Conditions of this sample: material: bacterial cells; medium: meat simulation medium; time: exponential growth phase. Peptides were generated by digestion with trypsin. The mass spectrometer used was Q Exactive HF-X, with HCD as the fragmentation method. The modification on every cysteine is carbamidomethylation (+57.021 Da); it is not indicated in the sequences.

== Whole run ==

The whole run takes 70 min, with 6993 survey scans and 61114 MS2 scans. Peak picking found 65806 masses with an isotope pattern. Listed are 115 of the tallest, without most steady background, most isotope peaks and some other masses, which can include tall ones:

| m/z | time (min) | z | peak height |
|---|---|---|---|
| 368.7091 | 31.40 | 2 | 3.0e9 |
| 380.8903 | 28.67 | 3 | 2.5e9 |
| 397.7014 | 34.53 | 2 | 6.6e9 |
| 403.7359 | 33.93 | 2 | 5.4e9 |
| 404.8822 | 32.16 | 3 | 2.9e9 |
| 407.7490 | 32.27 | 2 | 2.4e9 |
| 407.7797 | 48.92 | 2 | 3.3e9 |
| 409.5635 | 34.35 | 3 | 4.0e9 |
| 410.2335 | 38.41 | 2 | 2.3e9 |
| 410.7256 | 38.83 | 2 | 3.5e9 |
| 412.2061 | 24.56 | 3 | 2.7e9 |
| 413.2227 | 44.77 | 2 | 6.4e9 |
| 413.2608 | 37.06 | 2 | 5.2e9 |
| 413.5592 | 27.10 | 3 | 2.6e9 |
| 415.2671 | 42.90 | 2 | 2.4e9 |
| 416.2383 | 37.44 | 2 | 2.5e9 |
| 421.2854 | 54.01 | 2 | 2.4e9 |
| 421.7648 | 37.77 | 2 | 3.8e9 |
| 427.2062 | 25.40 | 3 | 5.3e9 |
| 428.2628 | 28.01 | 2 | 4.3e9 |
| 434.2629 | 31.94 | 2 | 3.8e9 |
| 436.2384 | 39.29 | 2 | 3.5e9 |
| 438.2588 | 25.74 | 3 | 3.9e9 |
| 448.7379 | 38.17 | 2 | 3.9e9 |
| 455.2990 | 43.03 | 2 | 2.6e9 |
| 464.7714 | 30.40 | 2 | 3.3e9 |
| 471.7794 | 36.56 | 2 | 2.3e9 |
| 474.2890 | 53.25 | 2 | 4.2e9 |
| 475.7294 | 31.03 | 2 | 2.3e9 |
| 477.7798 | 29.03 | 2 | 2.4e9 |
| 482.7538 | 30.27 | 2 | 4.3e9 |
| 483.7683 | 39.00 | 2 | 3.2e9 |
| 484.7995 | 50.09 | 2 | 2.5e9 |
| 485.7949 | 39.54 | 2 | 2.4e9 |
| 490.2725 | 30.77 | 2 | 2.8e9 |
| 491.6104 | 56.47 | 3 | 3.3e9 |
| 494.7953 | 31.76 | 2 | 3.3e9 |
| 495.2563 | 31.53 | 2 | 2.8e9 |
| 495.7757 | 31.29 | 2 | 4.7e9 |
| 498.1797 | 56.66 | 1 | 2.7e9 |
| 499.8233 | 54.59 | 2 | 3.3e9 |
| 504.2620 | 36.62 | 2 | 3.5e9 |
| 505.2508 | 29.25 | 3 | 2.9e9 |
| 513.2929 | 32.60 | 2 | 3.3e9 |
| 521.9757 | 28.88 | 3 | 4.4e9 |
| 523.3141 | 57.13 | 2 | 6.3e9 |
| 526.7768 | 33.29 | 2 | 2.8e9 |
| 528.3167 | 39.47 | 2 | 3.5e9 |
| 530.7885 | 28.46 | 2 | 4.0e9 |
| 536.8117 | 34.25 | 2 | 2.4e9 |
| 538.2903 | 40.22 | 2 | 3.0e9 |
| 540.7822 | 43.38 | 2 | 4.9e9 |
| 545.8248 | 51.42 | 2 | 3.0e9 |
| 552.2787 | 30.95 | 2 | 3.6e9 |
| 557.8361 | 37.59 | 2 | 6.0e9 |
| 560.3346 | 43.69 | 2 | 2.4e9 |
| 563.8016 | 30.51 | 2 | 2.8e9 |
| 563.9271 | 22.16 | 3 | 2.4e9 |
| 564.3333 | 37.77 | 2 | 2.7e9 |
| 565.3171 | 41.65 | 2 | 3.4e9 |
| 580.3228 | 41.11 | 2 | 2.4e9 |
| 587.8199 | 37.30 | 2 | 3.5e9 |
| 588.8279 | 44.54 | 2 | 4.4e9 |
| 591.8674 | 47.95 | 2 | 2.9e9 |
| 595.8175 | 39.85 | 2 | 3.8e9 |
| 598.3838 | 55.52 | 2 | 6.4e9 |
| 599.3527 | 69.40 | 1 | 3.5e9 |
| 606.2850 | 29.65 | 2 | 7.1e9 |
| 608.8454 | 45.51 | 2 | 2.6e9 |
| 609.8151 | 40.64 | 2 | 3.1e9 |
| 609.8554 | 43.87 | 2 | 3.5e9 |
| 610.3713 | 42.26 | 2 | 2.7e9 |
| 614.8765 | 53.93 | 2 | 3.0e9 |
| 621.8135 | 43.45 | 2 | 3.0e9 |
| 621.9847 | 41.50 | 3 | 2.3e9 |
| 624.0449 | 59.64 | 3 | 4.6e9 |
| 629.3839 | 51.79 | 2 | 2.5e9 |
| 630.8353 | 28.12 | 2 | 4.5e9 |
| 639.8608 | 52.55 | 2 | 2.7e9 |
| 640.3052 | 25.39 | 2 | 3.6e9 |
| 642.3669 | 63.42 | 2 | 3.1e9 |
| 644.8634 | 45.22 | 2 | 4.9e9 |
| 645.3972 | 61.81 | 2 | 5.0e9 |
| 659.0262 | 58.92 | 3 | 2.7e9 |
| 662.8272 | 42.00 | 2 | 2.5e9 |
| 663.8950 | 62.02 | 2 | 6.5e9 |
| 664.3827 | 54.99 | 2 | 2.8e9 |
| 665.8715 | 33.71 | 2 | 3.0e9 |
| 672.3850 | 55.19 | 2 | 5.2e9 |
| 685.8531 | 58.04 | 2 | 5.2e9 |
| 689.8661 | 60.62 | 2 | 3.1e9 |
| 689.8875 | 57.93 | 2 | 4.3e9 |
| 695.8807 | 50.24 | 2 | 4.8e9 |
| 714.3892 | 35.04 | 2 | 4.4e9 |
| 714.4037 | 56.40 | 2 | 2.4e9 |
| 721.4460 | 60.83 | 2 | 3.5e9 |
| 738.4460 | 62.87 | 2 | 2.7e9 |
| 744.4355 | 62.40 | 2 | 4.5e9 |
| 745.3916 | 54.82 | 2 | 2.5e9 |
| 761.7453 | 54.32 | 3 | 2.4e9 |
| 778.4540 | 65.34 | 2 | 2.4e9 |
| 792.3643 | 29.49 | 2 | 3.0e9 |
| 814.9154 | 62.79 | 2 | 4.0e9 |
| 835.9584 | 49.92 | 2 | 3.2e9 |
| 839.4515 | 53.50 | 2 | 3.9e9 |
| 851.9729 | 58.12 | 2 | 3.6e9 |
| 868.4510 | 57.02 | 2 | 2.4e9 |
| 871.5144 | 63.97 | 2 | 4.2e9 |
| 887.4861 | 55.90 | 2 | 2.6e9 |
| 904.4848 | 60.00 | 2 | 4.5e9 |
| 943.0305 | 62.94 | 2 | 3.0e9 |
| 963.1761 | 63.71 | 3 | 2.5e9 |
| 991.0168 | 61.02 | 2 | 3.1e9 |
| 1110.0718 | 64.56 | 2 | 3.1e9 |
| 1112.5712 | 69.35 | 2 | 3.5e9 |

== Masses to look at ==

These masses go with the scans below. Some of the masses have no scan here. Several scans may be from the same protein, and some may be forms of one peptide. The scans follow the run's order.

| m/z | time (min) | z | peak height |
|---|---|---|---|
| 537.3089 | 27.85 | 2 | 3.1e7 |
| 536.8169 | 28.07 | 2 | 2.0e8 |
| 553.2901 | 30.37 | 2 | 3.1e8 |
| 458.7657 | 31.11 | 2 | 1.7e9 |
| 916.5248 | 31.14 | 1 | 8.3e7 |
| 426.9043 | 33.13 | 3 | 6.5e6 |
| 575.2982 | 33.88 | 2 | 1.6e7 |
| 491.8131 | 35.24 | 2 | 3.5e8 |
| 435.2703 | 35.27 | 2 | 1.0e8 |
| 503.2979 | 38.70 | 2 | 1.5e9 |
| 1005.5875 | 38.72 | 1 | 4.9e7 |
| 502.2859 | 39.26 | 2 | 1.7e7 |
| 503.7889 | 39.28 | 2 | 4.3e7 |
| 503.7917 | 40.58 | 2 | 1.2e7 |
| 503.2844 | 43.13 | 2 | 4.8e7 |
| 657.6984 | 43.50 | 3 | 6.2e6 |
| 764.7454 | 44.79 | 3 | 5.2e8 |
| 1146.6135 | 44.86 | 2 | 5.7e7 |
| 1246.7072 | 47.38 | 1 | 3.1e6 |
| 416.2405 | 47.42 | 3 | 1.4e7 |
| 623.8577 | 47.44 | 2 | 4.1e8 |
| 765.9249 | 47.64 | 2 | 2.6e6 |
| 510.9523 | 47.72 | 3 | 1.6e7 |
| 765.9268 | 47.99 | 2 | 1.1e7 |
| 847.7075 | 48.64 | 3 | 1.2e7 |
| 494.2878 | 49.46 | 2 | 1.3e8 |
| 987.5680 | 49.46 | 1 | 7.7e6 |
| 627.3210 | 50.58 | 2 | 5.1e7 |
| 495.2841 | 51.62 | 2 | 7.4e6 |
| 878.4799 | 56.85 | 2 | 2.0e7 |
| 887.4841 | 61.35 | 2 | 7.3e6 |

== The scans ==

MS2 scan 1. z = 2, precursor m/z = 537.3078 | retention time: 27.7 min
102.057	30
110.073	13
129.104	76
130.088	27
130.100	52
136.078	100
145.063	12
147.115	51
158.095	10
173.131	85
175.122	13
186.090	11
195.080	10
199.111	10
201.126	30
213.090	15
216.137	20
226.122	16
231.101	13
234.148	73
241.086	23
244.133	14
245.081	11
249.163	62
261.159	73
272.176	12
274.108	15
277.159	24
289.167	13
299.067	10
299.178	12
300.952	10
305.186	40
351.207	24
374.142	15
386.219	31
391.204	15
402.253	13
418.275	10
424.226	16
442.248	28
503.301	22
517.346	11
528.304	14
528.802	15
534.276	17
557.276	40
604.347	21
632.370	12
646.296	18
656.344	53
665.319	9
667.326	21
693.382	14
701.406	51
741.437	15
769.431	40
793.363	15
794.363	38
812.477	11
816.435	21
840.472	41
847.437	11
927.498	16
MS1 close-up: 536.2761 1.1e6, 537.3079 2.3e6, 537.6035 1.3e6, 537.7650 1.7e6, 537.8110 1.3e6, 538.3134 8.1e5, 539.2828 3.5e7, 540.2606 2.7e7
Leading candidate: RAVN(deam)DVIASK
Match probability: 90%
Marked peaks: 147.115 is y1, 234.148 is y2, 305.186 is y3, 418.275 is y4, 517.346 is y5, 632.370 is y6, 442.248 is b4, 557.276 is b5, 656.344 is b6, 769.431 is b7, 840.472 is b8, 927.498 is b9, 129.104 is y1-H2O, 130.088 is y1-NH3, 216.137 is y2-H2O, 741.437 is a7, 812.477 is a8, 528.304 is precursor-H2O^2, 528.802 is precursor-H2O^2 13C

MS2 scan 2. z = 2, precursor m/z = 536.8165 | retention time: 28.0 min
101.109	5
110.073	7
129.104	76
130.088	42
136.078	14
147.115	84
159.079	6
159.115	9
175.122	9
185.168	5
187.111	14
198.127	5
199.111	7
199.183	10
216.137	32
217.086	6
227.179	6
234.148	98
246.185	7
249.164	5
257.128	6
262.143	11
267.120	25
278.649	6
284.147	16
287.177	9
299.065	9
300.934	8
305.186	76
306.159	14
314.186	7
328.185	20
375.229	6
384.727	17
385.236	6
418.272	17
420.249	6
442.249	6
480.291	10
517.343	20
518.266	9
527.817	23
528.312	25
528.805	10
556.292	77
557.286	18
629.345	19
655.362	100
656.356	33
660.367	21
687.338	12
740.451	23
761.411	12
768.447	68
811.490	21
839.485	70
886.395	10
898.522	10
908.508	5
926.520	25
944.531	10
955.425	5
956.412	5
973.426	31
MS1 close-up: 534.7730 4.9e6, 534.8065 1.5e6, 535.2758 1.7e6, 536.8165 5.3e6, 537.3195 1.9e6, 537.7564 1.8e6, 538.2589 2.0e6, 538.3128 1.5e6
Against scan 1, this peptide measures about 0.98 Da lighter. The peaks in common include scan 1's y1, y2, y3, y4 and y5. Shifted by that mass: scan 1's b5 to 556.292, b6 to 655.362, b7 to 768.447, b8 to 839.485, b9 to 926.520.
Leading candidate: RAVNDVIASK
Match probability: 99%
Marked peaks: 147.115 is y1, 234.148 is y2, 305.186 is y3, 418.272 is y4, 517.343 is y5, 556.292 is b5, 278.649 is b5^2, 655.362 is b6, 328.185 is b6^2, 768.447 is b7, 384.727 is b7^2, 839.485 is b8, 420.249 is b8^2, 926.520 is b9, 129.104 is y1-H2O, 130.088 is y1-NH3, 216.137 is y2-H2O, 287.177 is y3-H2O, 908.508 is b9-H2O, 740.451 is a7, 811.490 is a8, 898.522 is a9, 159.079 is AS internal, 101.109 is imm. K

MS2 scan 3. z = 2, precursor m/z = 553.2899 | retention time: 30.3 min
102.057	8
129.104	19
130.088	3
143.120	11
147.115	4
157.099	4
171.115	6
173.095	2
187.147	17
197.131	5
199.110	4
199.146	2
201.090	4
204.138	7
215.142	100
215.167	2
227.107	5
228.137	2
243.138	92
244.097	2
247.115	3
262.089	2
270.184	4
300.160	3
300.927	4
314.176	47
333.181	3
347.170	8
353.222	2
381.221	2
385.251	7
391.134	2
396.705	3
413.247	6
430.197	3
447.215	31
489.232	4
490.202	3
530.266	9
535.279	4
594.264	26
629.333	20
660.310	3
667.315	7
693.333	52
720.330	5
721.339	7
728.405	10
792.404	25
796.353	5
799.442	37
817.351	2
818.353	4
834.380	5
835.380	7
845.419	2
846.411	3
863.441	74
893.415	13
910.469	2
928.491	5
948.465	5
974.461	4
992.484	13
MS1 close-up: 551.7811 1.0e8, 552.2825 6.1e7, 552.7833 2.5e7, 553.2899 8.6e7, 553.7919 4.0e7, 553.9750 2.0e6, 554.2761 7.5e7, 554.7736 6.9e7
Leading candidate: LEAVVM(ox)NEGK
Match probability: 99%
Marked peaks: 147.115 is y1, 204.138 is y2, 333.181 is y3, 594.264 is y5, 693.333 is y6, 347.170 is y6^2, 792.404 is y7, 396.705 is y7^2, 863.441 is y8, 992.484 is y9, 243.138 is b2, 314.176 is b3, 413.247 is b4, 129.104 is y1-H2O, 130.088 is y1-NH3, 430.197 is y4-NH3, 530.266 is y5-CH4SO, 629.333 is y6-CH4SO, 728.405 is y7-CH4SO, 799.442 is y8-CH4SO, 846.411 is y8-NH3, 928.491 is y9-CH4SO, 215.142 is a2, 385.251 is a4, 143.120 is AV-CO internal, 171.115 is AV internal, 173.095 is EA-CO internal, 199.146 is VV internal, 201.090 is EA internal, 244.097 is NE internal, 247.115 is VM(ox) internal, 262.089 is M(ox)N internal, 270.184 is AVV internal, 300.160 is EAV internal, 391.134 is M(ox)NE internal, 490.202 is VM(ox)NE internal, 102.057 is imm. E

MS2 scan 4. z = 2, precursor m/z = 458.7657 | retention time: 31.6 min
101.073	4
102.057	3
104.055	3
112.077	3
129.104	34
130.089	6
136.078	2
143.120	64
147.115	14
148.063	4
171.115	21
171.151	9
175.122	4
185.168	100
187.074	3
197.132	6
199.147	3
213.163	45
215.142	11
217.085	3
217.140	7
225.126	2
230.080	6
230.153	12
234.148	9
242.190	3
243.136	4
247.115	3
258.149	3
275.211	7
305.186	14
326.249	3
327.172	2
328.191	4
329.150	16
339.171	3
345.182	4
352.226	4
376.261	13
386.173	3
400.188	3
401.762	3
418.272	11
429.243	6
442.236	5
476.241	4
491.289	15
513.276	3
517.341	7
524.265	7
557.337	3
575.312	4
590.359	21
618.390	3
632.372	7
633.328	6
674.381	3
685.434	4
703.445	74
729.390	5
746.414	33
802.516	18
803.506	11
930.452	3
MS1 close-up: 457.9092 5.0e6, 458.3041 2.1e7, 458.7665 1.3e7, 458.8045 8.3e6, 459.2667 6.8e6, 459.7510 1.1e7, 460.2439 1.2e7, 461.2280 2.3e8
Against scan 2, the neutral mass is about 156.10 Da lighter. Recurring here: that scan's y1, y2, y3, y4 and y5. Shifted by that mass: scan 2's b5 to 400.188 (b4 here).
Leading candidate: AVNDVIASK
Match probability: 99%
Marked peaks: 147.115 is y1, 234.148 is y2, 305.186 is y3, 418.272 is y4, 517.341 is y5, 632.372 is y6, 746.414 is y7, 171.115 is b2, 400.188 is b4, 129.104 is y1-H2O, 130.089 is y1-NH3, 729.390 is y7-NH3, 143.120 is a2, 328.191 is DVI internal, 329.150 is VND internal, 442.236 is NDVI internal
Probable second peptide in the scan: IVLVDTKK (2+), giving 213.163 is b2, 275.211 is y2, 326.249 is b3, 376.261 is y3, 491.289 is y4, 590.359 is y5, 703.445 is y6, 802.516 is y7

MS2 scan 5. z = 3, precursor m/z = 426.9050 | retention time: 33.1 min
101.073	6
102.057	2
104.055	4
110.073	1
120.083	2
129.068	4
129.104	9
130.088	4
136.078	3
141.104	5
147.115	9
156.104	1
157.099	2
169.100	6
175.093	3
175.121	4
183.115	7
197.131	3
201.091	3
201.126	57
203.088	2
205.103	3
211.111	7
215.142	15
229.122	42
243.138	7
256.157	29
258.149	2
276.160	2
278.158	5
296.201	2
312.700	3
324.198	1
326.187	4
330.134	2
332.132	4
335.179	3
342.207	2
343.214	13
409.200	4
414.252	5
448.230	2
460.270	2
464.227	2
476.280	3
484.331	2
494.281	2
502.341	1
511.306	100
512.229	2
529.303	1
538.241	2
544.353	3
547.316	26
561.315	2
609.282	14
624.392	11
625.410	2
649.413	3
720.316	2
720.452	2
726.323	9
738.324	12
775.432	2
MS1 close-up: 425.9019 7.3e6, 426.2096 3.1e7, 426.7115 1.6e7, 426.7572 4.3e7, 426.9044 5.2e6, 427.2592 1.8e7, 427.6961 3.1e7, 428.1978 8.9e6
Leading candidate: EKLSPVLAM(ox)M(ox)K
Match probability: 45%
Marked peaks: 147.115 is y1, 512.229 is y4, 258.149 is b2, 278.158 is b5^2, 130.088 is y1-NH3, 102.057 is a1, 104.055 is imm. M

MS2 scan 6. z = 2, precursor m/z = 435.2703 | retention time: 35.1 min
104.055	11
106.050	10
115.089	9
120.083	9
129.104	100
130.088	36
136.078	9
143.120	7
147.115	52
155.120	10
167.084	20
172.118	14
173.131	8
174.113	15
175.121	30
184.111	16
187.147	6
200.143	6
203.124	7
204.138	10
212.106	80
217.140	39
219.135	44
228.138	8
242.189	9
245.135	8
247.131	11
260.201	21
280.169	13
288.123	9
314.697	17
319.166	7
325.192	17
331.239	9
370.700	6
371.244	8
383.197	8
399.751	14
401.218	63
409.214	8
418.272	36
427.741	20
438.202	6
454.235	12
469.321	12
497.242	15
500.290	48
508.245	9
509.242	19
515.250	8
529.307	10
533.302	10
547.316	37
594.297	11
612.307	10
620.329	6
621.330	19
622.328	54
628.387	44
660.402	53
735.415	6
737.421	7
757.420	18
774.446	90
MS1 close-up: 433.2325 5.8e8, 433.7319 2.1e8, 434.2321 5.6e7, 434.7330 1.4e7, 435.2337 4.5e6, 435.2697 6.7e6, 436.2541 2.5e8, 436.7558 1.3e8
Leading candidate: AGIKVPER
Match probability: 98%
Marked peaks: 175.121 is y1, 401.218 is y3, 500.290 is y4, 628.387 is y5, 314.697 is y5^2, 371.244 is y6^2, 399.751 is y7^2, 469.321 is b5

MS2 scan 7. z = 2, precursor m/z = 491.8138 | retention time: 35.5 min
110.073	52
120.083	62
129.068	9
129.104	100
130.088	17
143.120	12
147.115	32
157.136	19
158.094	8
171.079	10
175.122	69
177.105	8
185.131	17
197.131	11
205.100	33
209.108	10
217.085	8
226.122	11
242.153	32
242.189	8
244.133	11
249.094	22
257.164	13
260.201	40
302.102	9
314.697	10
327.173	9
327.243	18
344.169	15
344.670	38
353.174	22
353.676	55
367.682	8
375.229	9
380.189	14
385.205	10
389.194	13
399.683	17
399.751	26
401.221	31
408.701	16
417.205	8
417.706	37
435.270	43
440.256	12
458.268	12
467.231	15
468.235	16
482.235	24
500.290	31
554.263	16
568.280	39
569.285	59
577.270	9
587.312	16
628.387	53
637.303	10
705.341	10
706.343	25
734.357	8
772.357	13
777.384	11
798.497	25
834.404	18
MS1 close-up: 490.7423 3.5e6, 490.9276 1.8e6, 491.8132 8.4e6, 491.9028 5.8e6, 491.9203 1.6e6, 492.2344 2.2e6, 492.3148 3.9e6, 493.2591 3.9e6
Relative to scan 6, the neutral mass is about 113.09 Da heavier. The two peak together, so the shorter may have broken off the longer in the ion source. Recurring here: that scan's y1, y3, y4, y5, y5^2 and y7^2.
Leading candidate: LAGIKVPER
Match probability: 99%
Marked peaks: 175.122 is y1, 401.221 is y3, 500.290 is y4, 628.387 is y5, 314.697 is y5^2, 798.497 is y7, 399.751 is y7^2, 435.270 is y8^2, 185.131 is b2, 242.153 is b3, 158.094 is y1-NH3, 157.136 is a2

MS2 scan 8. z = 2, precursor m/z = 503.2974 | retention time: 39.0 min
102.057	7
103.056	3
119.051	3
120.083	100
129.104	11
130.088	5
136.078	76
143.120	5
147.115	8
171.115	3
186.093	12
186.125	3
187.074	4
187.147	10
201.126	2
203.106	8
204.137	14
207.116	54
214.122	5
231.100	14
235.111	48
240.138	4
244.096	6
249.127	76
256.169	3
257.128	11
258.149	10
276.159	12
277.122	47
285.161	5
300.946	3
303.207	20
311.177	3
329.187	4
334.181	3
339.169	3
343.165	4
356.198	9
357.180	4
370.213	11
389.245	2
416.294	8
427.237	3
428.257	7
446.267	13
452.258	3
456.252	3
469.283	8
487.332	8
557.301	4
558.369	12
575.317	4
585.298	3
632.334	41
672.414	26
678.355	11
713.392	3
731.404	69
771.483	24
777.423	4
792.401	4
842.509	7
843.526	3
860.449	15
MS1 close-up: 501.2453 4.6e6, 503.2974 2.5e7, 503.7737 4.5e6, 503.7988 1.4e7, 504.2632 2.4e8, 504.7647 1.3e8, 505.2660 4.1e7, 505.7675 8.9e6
Leading candidate: YAVNAAIVGK
Match probability: 99%
Marked peaks: 147.115 is y1, 204.137 is y2, 303.207 is y3, 416.294 is y4, 487.332 is y5, 558.369 is y6, 672.414 is y7, 771.483 is y8, 235.111 is b2, 334.181 is b3, 129.104 is y1-H2O, 130.088 is y1-NH3, 186.125 is y2-H2O, 207.116 is a2, 256.169 is AAI internal, 257.128 is NAA internal, 285.161 is AVN internal, 356.198 is AVNA internal, 370.213 is NAAI internal, 136.078 is imm. Y

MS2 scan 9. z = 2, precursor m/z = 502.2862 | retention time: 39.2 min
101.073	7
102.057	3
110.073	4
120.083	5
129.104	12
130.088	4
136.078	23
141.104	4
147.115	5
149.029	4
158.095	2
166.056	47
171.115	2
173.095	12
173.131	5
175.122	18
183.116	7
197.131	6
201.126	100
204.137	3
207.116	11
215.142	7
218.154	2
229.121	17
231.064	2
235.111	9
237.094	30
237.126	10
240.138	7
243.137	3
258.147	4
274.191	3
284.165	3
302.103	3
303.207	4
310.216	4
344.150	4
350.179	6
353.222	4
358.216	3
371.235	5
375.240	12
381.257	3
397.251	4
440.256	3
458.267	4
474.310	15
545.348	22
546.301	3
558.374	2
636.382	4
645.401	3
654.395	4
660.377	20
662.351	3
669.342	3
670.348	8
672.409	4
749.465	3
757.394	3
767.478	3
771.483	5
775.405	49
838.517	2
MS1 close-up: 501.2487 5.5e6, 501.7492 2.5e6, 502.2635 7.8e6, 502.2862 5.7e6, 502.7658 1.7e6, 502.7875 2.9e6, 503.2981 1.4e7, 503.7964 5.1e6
Leading candidate: EKLSPVLAM(ox)
Match probability: 99%
Marked peaks: 166.056 is y1, 237.094 is y2, 350.179 is y3, 546.301 is y5, 258.147 is b2, 371.235 is b3, 458.267 is b4, 654.395 is b6, 767.478 is b7, 838.517 is b8, 173.095 is y2-CH4SO, 240.138 is b2-H2O, 353.222 is b3-H2O, 440.256 is b4-H2O, 636.382 is b6-H2O, 749.465 is b7-H2O, 375.240 is b7-H2O^2, 102.057 is a1, 284.165 is SPV internal, 310.216 is PVL internal, 381.257 is PVLA internal, 397.251 is LSPV internal

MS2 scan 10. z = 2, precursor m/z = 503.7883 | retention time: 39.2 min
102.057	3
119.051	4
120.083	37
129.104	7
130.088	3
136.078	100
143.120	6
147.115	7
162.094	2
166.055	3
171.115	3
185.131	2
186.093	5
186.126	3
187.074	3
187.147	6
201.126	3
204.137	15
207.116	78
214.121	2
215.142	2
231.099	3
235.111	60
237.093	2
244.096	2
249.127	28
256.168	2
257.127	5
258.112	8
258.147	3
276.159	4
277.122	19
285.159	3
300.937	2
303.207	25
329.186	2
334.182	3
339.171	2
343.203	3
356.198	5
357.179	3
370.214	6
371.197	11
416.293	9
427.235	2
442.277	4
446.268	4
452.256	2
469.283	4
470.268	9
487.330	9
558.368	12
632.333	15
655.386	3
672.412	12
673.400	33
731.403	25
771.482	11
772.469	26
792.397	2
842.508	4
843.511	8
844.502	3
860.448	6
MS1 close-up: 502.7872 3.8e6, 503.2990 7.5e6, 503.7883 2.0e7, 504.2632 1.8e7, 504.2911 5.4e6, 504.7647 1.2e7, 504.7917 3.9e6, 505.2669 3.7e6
Against scan 8, this peptide measures about 0.98 Da heavier. The peaks in common include that scan's b2, b3, y1, y2, y3, y4, y5 and y6. Shifted by that mass: scan 8's y7 to 673.400, y8 to 772.469.
Leading candidate: YAVN(deam)AAIVGK
Match probability: 99%
Marked peaks: 147.115 is y1, 204.137 is y2, 303.207 is y3, 416.293 is y4, 487.330 is y5, 558.368 is y6, 673.400 is y7, 772.469 is y8, 843.511 is y9, 235.111 is b2, 334.182 is b3, 129.104 is y1-H2O, 130.088 is y1-NH3, 186.126 is y2-H2O, 207.116 is a2, 143.120 is AV-CO internal, 171.115 is AV internal, 185.131 is AI internal, 187.074 is N(deam)A internal, 256.168 is AAI internal, 258.112 is N(deam)AA internal, 357.179 is AVN(deam)A internal, 371.197 is N(deam)AAI internal, 136.078 is imm. Y

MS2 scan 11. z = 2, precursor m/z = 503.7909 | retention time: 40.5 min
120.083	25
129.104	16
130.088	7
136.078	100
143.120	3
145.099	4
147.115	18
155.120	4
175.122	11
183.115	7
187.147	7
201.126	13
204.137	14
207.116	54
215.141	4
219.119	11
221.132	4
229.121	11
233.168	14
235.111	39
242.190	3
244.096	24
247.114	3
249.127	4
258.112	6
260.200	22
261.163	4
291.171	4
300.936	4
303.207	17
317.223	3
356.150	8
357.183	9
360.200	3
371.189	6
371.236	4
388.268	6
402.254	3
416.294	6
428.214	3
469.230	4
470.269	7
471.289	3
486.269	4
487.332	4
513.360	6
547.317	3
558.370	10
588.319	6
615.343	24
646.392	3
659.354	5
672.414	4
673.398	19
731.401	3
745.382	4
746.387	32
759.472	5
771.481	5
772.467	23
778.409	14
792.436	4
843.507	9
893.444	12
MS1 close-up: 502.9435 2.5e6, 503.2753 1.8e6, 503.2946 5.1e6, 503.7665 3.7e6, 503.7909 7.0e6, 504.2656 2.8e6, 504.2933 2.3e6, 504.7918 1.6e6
The same precursor as scan 10. The peaks in common include scan 10's y2, y3, y4, y5, y6, y7, y8 and y9.
Leading candidate: YAVN(deam)AAIVGK
Match probability: 99%
Marked peaks: 147.115 is y1, 204.137 is y2, 303.207 is y3, 416.294 is y4, 487.332 is y5, 558.370 is y6, 673.398 is y7, 772.467 is y8, 843.507 is y9, 235.111 is b2, 129.104 is y1-H2O, 130.088 is y1-NH3, 207.116 is a2, 258.112 is N(deam)AA internal, 357.183 is AVN(deam)A internal, 136.078 is imm. Y

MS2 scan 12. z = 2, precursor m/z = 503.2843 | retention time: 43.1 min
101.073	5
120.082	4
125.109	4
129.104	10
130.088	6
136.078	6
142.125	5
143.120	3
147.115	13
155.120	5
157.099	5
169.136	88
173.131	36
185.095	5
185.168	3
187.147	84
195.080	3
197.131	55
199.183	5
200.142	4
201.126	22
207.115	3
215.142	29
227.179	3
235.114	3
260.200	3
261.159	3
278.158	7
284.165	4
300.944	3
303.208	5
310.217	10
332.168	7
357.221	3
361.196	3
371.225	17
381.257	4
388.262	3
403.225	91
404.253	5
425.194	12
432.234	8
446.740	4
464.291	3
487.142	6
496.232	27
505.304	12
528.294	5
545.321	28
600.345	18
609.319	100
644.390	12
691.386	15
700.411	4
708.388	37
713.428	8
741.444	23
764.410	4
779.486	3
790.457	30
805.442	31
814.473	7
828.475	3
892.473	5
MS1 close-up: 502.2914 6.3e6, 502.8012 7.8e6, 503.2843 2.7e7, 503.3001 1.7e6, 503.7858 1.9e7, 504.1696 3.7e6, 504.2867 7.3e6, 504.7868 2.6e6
Leading candidate: LSPVLAM(ox)MK
Match probability: 95%
Marked peaks: 147.115 is y1, 278.158 is y2, 425.194 is y3, 496.232 is y4, 609.319 is y5, 708.388 is y6, 805.442 is y7, 403.225 is y7^2, 892.473 is y8, 446.740 is y8^2, 201.126 is b2, 129.104 is y1-H2O, 130.088 is y1-NH3, 361.196 is y3-CH4SO, 432.234 is y4-CH4SO, 545.321 is y5-CH4SO, 644.390 is y6-CH4SO, 741.444 is y7-CH4SO, 371.225 is y7-CH4SO^2, 828.475 is y8-CH4SO, 173.131 is a2, 284.165 is SPV internal, 310.217 is PVL internal, 332.168 is LAM(ox) internal, 381.257 is PVLA internal, 528.294 is PVLAM(ox) internal
Probable second peptide in the scan: TIVWTTGVK (2+), giving 215.142 is b2, 303.208 is y3, 404.253 is y4, 505.304 is y5, 691.386 is y6, 790.457 is y7

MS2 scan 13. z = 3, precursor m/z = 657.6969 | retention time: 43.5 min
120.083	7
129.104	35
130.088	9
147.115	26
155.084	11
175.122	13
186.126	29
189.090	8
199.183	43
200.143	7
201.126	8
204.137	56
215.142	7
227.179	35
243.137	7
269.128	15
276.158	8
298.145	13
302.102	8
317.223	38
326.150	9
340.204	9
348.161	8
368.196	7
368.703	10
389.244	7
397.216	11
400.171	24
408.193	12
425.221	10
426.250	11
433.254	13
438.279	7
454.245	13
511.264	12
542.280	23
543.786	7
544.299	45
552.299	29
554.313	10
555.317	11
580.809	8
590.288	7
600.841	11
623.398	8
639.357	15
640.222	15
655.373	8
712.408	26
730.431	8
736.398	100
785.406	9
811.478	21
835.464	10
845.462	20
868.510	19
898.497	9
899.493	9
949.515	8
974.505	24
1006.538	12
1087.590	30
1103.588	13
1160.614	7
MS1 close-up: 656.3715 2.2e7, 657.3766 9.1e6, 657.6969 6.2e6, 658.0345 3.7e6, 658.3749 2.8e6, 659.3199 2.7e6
Leading candidate: STGKPALGVGPGNVPSYIEK
Match probability: 99%
Marked peaks: 147.115 is y1, 276.158 is y2, 389.244 is y3, 736.398 is y6, 368.703 is y6^2, 835.464 is y7, 949.515 is y8, 1006.538 is y9, 1103.588 is y10, 552.299 is y10^2, 1160.614 is y11, 580.809 is y11^2, 189.090 is b2, 712.408 is b8, 811.478 is b9, 868.510 is b10, 129.104 is y1-H2O, 130.088 is y1-NH3, 543.786 is y10-NH3^2, 269.128 is PGN internal, 326.150 is GPGN internal, 348.161 is PSY internal, 368.196 is PGNV internal, 438.279 is PALGV internal, 590.288 is PSYIE internal

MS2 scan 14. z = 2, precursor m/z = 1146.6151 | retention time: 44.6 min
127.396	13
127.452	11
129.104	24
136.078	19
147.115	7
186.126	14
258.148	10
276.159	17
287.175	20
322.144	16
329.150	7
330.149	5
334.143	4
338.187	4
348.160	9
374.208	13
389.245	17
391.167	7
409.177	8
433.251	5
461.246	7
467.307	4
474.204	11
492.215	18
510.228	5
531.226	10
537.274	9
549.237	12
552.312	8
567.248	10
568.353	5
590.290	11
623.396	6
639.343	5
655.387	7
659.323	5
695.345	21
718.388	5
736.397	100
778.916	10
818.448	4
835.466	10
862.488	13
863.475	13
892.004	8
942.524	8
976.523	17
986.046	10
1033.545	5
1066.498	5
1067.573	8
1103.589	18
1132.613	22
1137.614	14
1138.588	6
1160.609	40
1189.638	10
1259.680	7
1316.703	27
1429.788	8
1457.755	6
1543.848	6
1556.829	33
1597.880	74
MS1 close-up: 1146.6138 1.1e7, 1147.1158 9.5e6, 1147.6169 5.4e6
Compared with scan 13, this peptide measures about 321.15 Da heavier. Shared peaks include that scan's y1, y2, y3, y6, y7, y10 and y11. Shifted by that mass: scan 13's b2 to 510.228 (b5 here), b8 to 1033.545 (b11 here), b9 to 1132.613 (b12 here), b10 to 1189.638 (b13 here).
Leading candidate: SAYSTGKPALGVGPGNVPSYIEK
Match probability: 99%
Marked peaks: 147.115 is y1, 276.159 is y2, 389.245 is y3, 552.312 is y4, 639.343 is y5, 736.397 is y6, 835.466 is y7, 1103.589 is y10, 1160.609 is y11, 1259.680 is y12, 1316.703 is y13, 1429.788 is y14, 1597.880 is y16, 892.004 is y18^2, 942.524 is y19^2, 986.046 is y20^2, 1067.573 is y21^2, 322.144 is b3, 409.177 is b4, 510.228 is b5, 567.248 is b6, 695.345 is b7, 976.523 is b10, 1033.545 is b11, 1132.613 is b12, 1189.638 is b13, 1457.755 is b16, 1556.829 is b17, 778.916 is b17^2, 129.104 is y1-H2O, 258.148 is y2-H2O, 718.388 is y6-H2O, 818.448 is y7-NH3, 391.167 is b4-H2O, 492.215 is b5-H2O, 549.237 is b6-H2O, 1137.614 is precursor-H2O^2, 186.126 is GK internal, 287.175 is TGK internal, 330.149 is PSY-H2O internal, 348.160 is PSY internal, 374.208 is STGK internal, 461.246 is PSYI internal, 590.290 is PSYIE internal, 136.078 is imm. Y

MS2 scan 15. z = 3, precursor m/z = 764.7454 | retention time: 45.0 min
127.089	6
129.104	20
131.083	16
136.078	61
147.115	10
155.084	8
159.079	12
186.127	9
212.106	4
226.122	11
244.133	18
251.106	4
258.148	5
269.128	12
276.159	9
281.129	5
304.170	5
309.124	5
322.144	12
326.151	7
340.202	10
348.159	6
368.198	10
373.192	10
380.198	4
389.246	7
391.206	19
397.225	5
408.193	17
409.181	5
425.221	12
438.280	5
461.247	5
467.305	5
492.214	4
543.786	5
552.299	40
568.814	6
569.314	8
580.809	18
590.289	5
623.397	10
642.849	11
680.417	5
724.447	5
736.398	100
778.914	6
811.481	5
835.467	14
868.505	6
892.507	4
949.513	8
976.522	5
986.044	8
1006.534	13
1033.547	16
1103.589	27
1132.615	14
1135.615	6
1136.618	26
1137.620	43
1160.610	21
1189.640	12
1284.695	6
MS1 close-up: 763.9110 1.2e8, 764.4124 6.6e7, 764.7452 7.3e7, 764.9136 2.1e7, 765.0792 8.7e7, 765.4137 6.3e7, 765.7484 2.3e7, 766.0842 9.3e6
The same neutral mass as scan 14, at another charge and at about the same time. Shared peaks include that scan's y1, y2, y3, y6, y7, y10, y11 and y20^2.
Leading candidate: SAYSTGKPALGVGPGNVPSYIEK
Match probability: 99%
Marked peaks: 147.115 is y1, 276.159 is y2, 389.246 is y3, 736.398 is y6, 835.467 is y7, 949.513 is y8, 1006.534 is y9, 1103.589 is y10, 552.299 is y10^2, 1160.610 is y11, 580.809 is y11^2, 986.044 is y20^2, 159.079 is b2, 322.144 is b3, 409.181 is b4, 976.522 is b10, 1033.547 is b11, 1132.615 is b12, 1189.640 is b13, 778.914 is b17^2, 129.104 is y1-H2O, 258.148 is y2-H2O, 543.786 is y10-NH3^2, 492.214 is b5-H2O, 131.083 is a2, 127.089 is GP-CO internal, 155.084 is GP internal, 186.127 is GK internal, 212.106 is GPG internal, 251.106 is YS internal, 269.128 is PGN internal, 326.151 is GPGN internal, 348.159 is PSY internal, 368.198 is PGNV internal, 438.280 is PALGV internal, 461.247 is PSYI internal, 590.289 is PSYIE internal, 136.078 is imm. Y

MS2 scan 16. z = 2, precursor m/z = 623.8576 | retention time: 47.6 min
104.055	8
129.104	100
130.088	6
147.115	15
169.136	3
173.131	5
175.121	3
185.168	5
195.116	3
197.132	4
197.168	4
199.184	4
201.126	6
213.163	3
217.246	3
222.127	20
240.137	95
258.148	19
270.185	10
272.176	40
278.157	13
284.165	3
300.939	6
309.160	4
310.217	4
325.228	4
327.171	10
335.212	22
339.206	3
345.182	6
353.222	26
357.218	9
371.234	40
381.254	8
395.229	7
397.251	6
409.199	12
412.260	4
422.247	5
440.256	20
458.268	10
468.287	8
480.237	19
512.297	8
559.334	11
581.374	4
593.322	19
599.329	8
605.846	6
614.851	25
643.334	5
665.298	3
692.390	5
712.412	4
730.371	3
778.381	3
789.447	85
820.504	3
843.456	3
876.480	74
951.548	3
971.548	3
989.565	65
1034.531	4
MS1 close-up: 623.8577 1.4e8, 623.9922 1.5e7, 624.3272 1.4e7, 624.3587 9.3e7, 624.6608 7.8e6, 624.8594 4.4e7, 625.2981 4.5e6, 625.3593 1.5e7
Compared with scan 9, the neutral mass is about 243.14 Da heavier. Recurring here: scan 9's b2, b3 and b4. Shifted by that mass: scan 9's y1 to 409.199 (y3 here), y2 to 480.237 (y4 here), y3 to 593.322 (y5 here), y5 to 789.447 (y7 here).
Leading candidate: EKLSPVLAMMK
Match probability: 99%
Marked peaks: 147.115 is y1, 278.157 is y2, 409.199 is y3, 480.237 is y4, 593.322 is y5, 692.390 is y6, 789.447 is y7, 395.229 is y7^2, 876.480 is y8, 989.565 is y9, 559.334 is y10^2, 258.148 is b2, 371.234 is b3, 458.268 is b4, 129.104 is y1-H2O, 130.088 is y1-NH3, 971.548 is y9-H2O, 240.137 is b2-H2O, 353.222 is b3-H2O, 440.256 is b4-H2O, 820.504 is b8-H2O, 951.548 is b9-H2O, 614.851 is precursor-H2O^2, 169.136 is PV-CO internal, 173.131 is LS-CO internal, 185.168 is VL-CO internal, 197.132 is PV internal, 201.126 is LS internal, 213.163 is VL internal, 284.165 is SPV internal, 310.217 is PVL internal, 381.254 is PVLA internal, 397.251 is LSPV internal, 512.297 is PVLAM internal, 104.055 is imm. M

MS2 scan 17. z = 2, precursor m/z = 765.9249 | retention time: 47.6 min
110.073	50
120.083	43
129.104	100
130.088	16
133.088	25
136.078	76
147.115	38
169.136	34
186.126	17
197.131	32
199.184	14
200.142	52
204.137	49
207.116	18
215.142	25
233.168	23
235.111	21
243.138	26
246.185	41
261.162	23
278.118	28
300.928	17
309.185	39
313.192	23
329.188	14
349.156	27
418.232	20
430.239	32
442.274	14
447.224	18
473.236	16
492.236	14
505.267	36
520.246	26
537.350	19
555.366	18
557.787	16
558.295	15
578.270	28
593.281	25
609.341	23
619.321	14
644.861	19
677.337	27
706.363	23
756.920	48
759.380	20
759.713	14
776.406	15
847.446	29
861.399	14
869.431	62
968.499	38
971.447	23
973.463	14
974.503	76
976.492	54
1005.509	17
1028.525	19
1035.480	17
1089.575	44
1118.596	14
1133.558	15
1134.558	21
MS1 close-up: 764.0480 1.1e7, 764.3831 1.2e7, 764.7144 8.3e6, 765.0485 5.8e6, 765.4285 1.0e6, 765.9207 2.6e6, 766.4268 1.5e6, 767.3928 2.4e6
Against scan 3, the neutral mass is about 425.27 Da heavier. Recurring here: scan 3's y1 and y2. Shifted by that mass, divided by the ion's charge: that scan's y7^2 to 609.341 (y11^2 here).
Leading candidate: ELAKLEAVVMNEGK
Match probability: 99%
Marked peaks: 147.115 is y1, 204.137 is y2, 447.224 is y4, 578.270 is y5, 677.337 is y6, 776.406 is y7, 847.446 is y8, 976.492 is y9, 1089.575 is y10, 609.341 is y11^2, 644.861 is y12^2, 243.138 is b2, 442.274 is b4, 555.366 is b5, 129.104 is y1-H2O, 130.088 is y1-NH3, 186.126 is y2-H2O, 759.380 is y7-NH3, 537.350 is b5-H2O, 215.142 is a2, 756.920 is precursor-H2O^2

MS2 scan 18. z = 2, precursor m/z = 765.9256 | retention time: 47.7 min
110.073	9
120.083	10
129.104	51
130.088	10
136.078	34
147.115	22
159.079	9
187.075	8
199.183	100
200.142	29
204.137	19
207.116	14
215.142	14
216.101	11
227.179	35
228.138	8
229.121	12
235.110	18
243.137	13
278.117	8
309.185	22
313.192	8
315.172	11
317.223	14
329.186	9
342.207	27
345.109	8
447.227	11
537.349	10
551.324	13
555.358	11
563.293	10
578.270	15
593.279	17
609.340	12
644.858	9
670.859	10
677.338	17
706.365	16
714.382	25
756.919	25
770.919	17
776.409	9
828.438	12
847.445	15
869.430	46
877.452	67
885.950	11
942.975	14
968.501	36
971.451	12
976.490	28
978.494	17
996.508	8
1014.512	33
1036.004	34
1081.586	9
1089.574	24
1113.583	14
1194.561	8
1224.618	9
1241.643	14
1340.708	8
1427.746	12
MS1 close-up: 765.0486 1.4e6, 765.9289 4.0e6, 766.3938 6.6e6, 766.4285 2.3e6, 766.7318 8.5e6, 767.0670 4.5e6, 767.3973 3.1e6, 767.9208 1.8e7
The same precursor as scan 17 and at about the same time. Shared peaks include that scan's y5, y6, y7, y8, y9, y10, y11^2 and y12^2.
Leading candidate: ELAKLEAVVMNEGK
Match probability: 99%
Marked peaks: 147.115 is y1, 204.137 is y2, 447.227 is y4, 578.270 is y5, 677.338 is y6, 776.409 is y7, 847.445 is y8, 976.490 is y9, 1089.574 is y10, 609.340 is y11^2, 644.858 is y12^2, 243.137 is b2, 555.358 is b5, 129.104 is y1-H2O, 130.088 is y1-NH3, 315.172 is y3-H2O, 537.349 is b5-H2O, 215.142 is a2, 756.919 is precursor-H2O^2
Probable second peptide in the scan: ILDANDDLSVQVHPNDAYGLK (3+), giving 227.179 is b2, 317.223 is y3, 342.207 is b3, 551.324 is y5, 877.452 is y8, 1014.512 is y9, 1113.583 is y10, 1241.643 is y11, 1340.708 is y12, 1427.746 is y13

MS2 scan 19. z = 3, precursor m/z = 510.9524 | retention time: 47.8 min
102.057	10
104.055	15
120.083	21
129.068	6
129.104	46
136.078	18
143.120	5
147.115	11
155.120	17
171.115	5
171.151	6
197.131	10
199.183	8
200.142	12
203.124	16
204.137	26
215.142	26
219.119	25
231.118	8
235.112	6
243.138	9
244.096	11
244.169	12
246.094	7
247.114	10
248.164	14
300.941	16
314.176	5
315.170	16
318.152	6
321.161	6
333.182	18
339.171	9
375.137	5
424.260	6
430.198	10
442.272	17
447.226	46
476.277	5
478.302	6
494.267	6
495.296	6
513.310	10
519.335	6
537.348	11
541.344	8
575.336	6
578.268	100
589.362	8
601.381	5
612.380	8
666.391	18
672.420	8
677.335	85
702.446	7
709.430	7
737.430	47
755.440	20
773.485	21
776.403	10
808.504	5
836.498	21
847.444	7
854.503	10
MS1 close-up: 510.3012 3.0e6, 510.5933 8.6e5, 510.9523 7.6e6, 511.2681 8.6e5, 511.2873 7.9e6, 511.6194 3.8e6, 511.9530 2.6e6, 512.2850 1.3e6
Same neutral mass as scan 17, in a different charge state and at about the same time. Shared peaks include scan 17's b4, y1, y2, y4, y5, y6, y7 and y8.
Leading candidate: ELAKLEAVVMNEGK
Match probability: 99%
Marked peaks: 147.115 is y1, 204.137 is y2, 333.182 is y3, 447.226 is y4, 578.268 is y5, 677.335 is y6, 339.171 is y6^2, 776.403 is y7, 847.444 is y8, 243.138 is b2, 314.176 is b3, 442.272 is b4, 755.440 is b7, 854.503 is b8, 129.104 is y1-H2O, 315.170 is y3-H2O, 430.198 is y4-NH3, 424.260 is b4-H2O, 537.348 is b5-H2O, 666.391 is b6-H2O, 737.430 is b7-H2O, 836.498 is b8-H2O, 102.057 is a1, 215.142 is a2, 143.120 is AV-CO internal, 171.115 is AV internal, 200.142 is AK internal, 203.124 is VM-CO internal, 231.118 is VM internal, 244.096 is NE internal, 246.094 is MN internal, 375.137 is MNE internal, 104.055 is imm. M
Probable second peptide in the scan: M(ox)VAILLDTK (2+), giving 247.114 is b2, 248.164 is y2, 318.152 is b3, 476.277 is y4, 589.362 is y5, 702.446 is y6, 773.485 is y7

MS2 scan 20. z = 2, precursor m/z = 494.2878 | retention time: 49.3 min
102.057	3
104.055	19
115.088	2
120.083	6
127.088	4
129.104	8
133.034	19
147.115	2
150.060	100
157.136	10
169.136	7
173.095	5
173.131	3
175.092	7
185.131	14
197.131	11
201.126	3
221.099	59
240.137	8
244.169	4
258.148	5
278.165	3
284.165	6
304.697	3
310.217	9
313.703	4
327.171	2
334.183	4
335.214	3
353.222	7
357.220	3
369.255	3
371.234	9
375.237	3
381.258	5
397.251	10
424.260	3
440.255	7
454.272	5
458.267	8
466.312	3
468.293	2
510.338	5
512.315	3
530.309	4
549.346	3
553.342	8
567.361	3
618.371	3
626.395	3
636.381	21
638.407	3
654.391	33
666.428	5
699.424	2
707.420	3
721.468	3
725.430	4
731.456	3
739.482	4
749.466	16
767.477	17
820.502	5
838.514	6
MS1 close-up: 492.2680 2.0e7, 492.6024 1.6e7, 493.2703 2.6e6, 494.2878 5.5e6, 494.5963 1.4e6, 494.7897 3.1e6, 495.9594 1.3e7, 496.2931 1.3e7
Relative to scan 9, the neutral mass is about 16.00 Da lighter. Shared peaks include scan 9's b2, b3, b4, b6, b7 and b8. Shifted by that mass: that scan's y1 to 150.060, y2 to 221.099, y3 to 334.183, y5 to 530.309.
Leading candidate: EKLSPVLAM
Match probability: 99%
Marked peaks: 150.060 is y1, 221.099 is y2, 334.183 is y3, 530.309 is y5, 258.148 is b2, 371.234 is b3, 458.267 is b4, 278.165 is b5^2, 654.391 is b6, 767.477 is b7, 838.514 is b8, 240.137 is b2-H2O, 353.222 is b3-H2O, 440.255 is b4-H2O, 636.381 is b6-H2O, 749.466 is b7-H2O, 375.237 is b7-H2O^2, 820.502 is b8-H2O, 102.057 is a1, 626.395 is a6, 739.482 is a7, 157.136 is LA-CO internal, 169.136 is PV-CO internal, 173.131 is LS-CO internal, 185.131 is LA internal, 197.131 is PV internal, 201.126 is LS internal, 284.165 is SPV internal, 310.217 is PVL internal, 381.258 is PVLA internal, 397.251 is LSPV internal, 104.055 is imm. M

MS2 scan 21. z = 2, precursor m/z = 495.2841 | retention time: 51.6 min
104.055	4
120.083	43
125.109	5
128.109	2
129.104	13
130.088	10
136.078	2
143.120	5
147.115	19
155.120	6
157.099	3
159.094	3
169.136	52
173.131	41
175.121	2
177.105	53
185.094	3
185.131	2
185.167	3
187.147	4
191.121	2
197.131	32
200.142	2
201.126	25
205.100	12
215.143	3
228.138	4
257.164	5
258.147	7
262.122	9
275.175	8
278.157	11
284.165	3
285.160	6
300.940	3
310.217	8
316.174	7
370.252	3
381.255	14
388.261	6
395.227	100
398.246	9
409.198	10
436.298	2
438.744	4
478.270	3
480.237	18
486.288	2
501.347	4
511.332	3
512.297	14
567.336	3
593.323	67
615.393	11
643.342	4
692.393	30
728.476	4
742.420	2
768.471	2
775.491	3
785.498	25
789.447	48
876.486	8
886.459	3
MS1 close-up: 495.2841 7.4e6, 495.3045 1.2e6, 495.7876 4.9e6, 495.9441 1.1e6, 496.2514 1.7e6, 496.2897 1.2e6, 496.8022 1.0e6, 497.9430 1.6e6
Compared with scan 12, this peptide measures about 16.00 Da lighter. Shared peaks include that scan's b2, y1 and y2. Moved by the same mass: scan 12's y3 to 409.198, y4 to 480.237, y5 to 593.323, y6 to 692.393, y7 to 789.447.
Leading candidate: LSPVLAMMK
Match probability: 90%
Marked peaks: 147.115 is y1, 278.157 is y2, 409.198 is y3, 480.237 is y4, 593.323 is y5, 692.393 is y6, 789.447 is y7, 395.227 is y7^2, 876.486 is y8, 438.744 is y8^2, 201.126 is b2, 129.104 is y1-H2O, 130.088 is y1-NH3, 173.131 is a2, 157.099 is SP-CO internal, 169.136 is PV-CO internal, 185.094 is SP internal, 185.131 is LA internal, 197.131 is PV internal, 284.165 is SPV internal, 310.217 is PVL internal, 316.174 is LAM internal, 381.255 is PVLA internal, 512.297 is PVLAM internal, 643.342 is PVLAMM internal, 104.055 is imm. M
Probable second peptide in the scan: GFGLNLIQK (2+), giving 205.100 is b2, 262.122 is b3, 275.175 is y2, 388.261 is y3, 501.347 is y4, 615.393 is y5, 728.476 is y6, 785.498 is y7

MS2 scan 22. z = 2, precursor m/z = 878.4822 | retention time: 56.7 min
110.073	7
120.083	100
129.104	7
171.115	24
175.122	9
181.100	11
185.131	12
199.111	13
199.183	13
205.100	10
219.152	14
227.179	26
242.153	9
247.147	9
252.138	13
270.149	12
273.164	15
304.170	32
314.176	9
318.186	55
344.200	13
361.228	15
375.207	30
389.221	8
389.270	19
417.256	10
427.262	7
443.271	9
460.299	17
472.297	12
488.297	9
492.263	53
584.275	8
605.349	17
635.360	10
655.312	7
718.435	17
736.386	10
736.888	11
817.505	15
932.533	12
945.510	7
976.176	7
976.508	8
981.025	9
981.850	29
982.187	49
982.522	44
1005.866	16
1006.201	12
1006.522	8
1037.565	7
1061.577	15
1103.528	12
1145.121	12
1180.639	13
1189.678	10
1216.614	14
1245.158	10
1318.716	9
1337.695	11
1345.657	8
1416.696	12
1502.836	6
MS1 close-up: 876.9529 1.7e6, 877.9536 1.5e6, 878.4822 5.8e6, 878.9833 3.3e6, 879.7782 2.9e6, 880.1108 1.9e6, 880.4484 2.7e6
Leading candidate: ILIAELD(-h2o)GAGADYPLSR
Match probability: 35%
Marked peaks: 175.122 is y1, 472.297 is y4, 635.360 is y5, 1103.528 is y11, 1216.614 is y12, 1345.657 is y13, 1416.696 is y14, 227.179 is b2, 199.183 is a2

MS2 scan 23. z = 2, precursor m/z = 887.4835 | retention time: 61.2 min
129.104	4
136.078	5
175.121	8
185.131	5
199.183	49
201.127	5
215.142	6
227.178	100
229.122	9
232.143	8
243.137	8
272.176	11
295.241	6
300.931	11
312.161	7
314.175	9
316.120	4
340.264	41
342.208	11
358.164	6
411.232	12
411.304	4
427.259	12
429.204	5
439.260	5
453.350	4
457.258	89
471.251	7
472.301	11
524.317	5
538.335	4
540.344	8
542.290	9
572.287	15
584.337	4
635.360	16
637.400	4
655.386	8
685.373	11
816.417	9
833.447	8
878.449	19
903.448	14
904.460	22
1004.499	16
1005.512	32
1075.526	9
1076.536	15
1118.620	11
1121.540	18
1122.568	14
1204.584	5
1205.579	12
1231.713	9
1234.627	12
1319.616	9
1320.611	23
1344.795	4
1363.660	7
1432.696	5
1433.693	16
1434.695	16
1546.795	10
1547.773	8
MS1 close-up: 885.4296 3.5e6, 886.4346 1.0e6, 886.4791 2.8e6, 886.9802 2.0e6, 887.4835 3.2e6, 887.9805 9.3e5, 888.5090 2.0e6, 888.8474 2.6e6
Leading candidate: ILIAELDGAGADYPLSR
Match probability: 99%
Marked peaks: 175.121 is y1, 472.301 is y4, 635.360 is y5, 878.449 is y8, 1121.540 is y11, 1234.627 is y12, 1363.660 is y13, 1434.695 is y14, 1547.773 is y15, 227.178 is b2, 340.264 is b3, 411.304 is b4, 540.344 is b5, 199.183 is a2, 314.175 is IAE internal, 358.164 is ELD internal, 427.259 is LIAE internal, 429.204 is AELD internal, 136.078 is imm. Y

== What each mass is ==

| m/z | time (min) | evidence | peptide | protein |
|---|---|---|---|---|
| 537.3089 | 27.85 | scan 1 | RAVN(deam)DVIASK | Aldehyde-alcohol dehydrogenase (A0A2R8A1J6) |
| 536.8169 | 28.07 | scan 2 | RAVNDVIASK | Aldehyde-alcohol dehydrogenase (A0A2R8A1J6) |
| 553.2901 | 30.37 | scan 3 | LEAVVM(ox)NEGK | Aldehyde-alcohol dehydrogenase (A0A2R8A1J6) |
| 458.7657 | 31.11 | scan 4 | AVNDVIASK | Aldehyde-alcohol dehydrogenase (A0A2R8A1J6) |
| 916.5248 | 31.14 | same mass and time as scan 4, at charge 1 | AVNDVIASK | Aldehyde-alcohol dehydrogenase (A0A2R8A1J6) |
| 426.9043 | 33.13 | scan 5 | EKLSPVLAM(ox)M(ox)K (only a guess) | Aldehyde-alcohol dehydrogenase (A0A2R8A1J6), if the peptide is right |
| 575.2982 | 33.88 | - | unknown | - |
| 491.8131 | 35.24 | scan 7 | LAGIKVPER | Aldehyde-alcohol dehydrogenase (A0A2R8A1J6) |
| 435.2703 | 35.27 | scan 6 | AGIKVPER | Aldehyde-alcohol dehydrogenase (A0A2R8A1J6) |
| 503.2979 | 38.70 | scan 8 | YAVNAAIVGK | Aldehyde-alcohol dehydrogenase (A0A2R8A1J6) |
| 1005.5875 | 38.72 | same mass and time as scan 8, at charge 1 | YAVNAAIVGK | Aldehyde-alcohol dehydrogenase (A0A2R8A1J6) |
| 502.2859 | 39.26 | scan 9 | EKLSPVLAM(ox) | Aldehyde-alcohol dehydrogenase (A0A2R8A1J6) |
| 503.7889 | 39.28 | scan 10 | YAVN(deam)AAIVGK | Aldehyde-alcohol dehydrogenase (A0A2R8A1J6) |
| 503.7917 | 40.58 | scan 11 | YAVN(deam)AAIVGK | Aldehyde-alcohol dehydrogenase (A0A2R8A1J6) |
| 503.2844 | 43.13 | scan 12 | LSPVLAM(ox)MK | Aldehyde-alcohol dehydrogenase (A0A2R8A1J6) |
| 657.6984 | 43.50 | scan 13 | STGKPALGVGPGNVPSYIEK | Aldehyde-alcohol dehydrogenase (A0A2R8A1J6) |
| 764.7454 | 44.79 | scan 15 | SAYSTGKPALGVGPGNVPSYIEK | Aldehyde-alcohol dehydrogenase (A0A2R8A1J6) |
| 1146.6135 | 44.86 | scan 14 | SAYSTGKPALGVGPGNVPSYIEK | Aldehyde-alcohol dehydrogenase (A0A2R8A1J6) |
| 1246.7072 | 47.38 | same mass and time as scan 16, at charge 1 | EKLSPVLAMMK | Aldehyde-alcohol dehydrogenase (A0A2R8A1J6) |
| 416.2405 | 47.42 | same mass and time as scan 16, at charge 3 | EKLSPVLAMMK | Aldehyde-alcohol dehydrogenase (A0A2R8A1J6) |
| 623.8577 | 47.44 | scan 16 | EKLSPVLAMMK | Aldehyde-alcohol dehydrogenase (A0A2R8A1J6) |
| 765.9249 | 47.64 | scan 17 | ELAKLEAVVMNEGK | Aldehyde-alcohol dehydrogenase (A0A2R8A1J6) |
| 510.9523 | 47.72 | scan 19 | ELAKLEAVVMNEGK | Aldehyde-alcohol dehydrogenase (A0A2R8A1J6) |
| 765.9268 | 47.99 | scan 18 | ELAKLEAVVMNEGK | Aldehyde-alcohol dehydrogenase (A0A2R8A1J6) |
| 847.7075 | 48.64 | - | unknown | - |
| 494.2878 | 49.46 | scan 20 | EKLSPVLAM | Aldehyde-alcohol dehydrogenase (A0A2R8A1J6) |
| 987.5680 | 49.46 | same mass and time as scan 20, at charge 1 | EKLSPVLAM | Aldehyde-alcohol dehydrogenase (A0A2R8A1J6) |
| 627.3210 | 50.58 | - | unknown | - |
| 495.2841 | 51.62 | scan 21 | LSPVLAMMK | Aldehyde-alcohol dehydrogenase (A0A2R8A1J6) |
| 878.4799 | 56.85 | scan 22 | ILIAELD(-h2o)GAGADYPLSR (only a guess) | Aldehyde-alcohol dehydrogenase (A0A2R8A1J6), if the peptide is right |
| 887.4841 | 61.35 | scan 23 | ILIAELDGAGADYPLSR | Aldehyde-alcohol dehydrogenase (A0A2R8A1J6) |

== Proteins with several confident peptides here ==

- Scans 1, 2, 3, 4, 6, 7, 8, 9, 10, 11, 12, 13, 14, 15, 16, 17, 18, 19, 20, 21 and 23: 13 peptides of Aldehyde-alcohol dehydrogenase (CKN69_12380, A0A2R8A1J6). These scans cover residues 212-234, 240-249, 289-312, 320-328 and 331-358 of its 867 residues. Scans 5 and 22 may belong here too.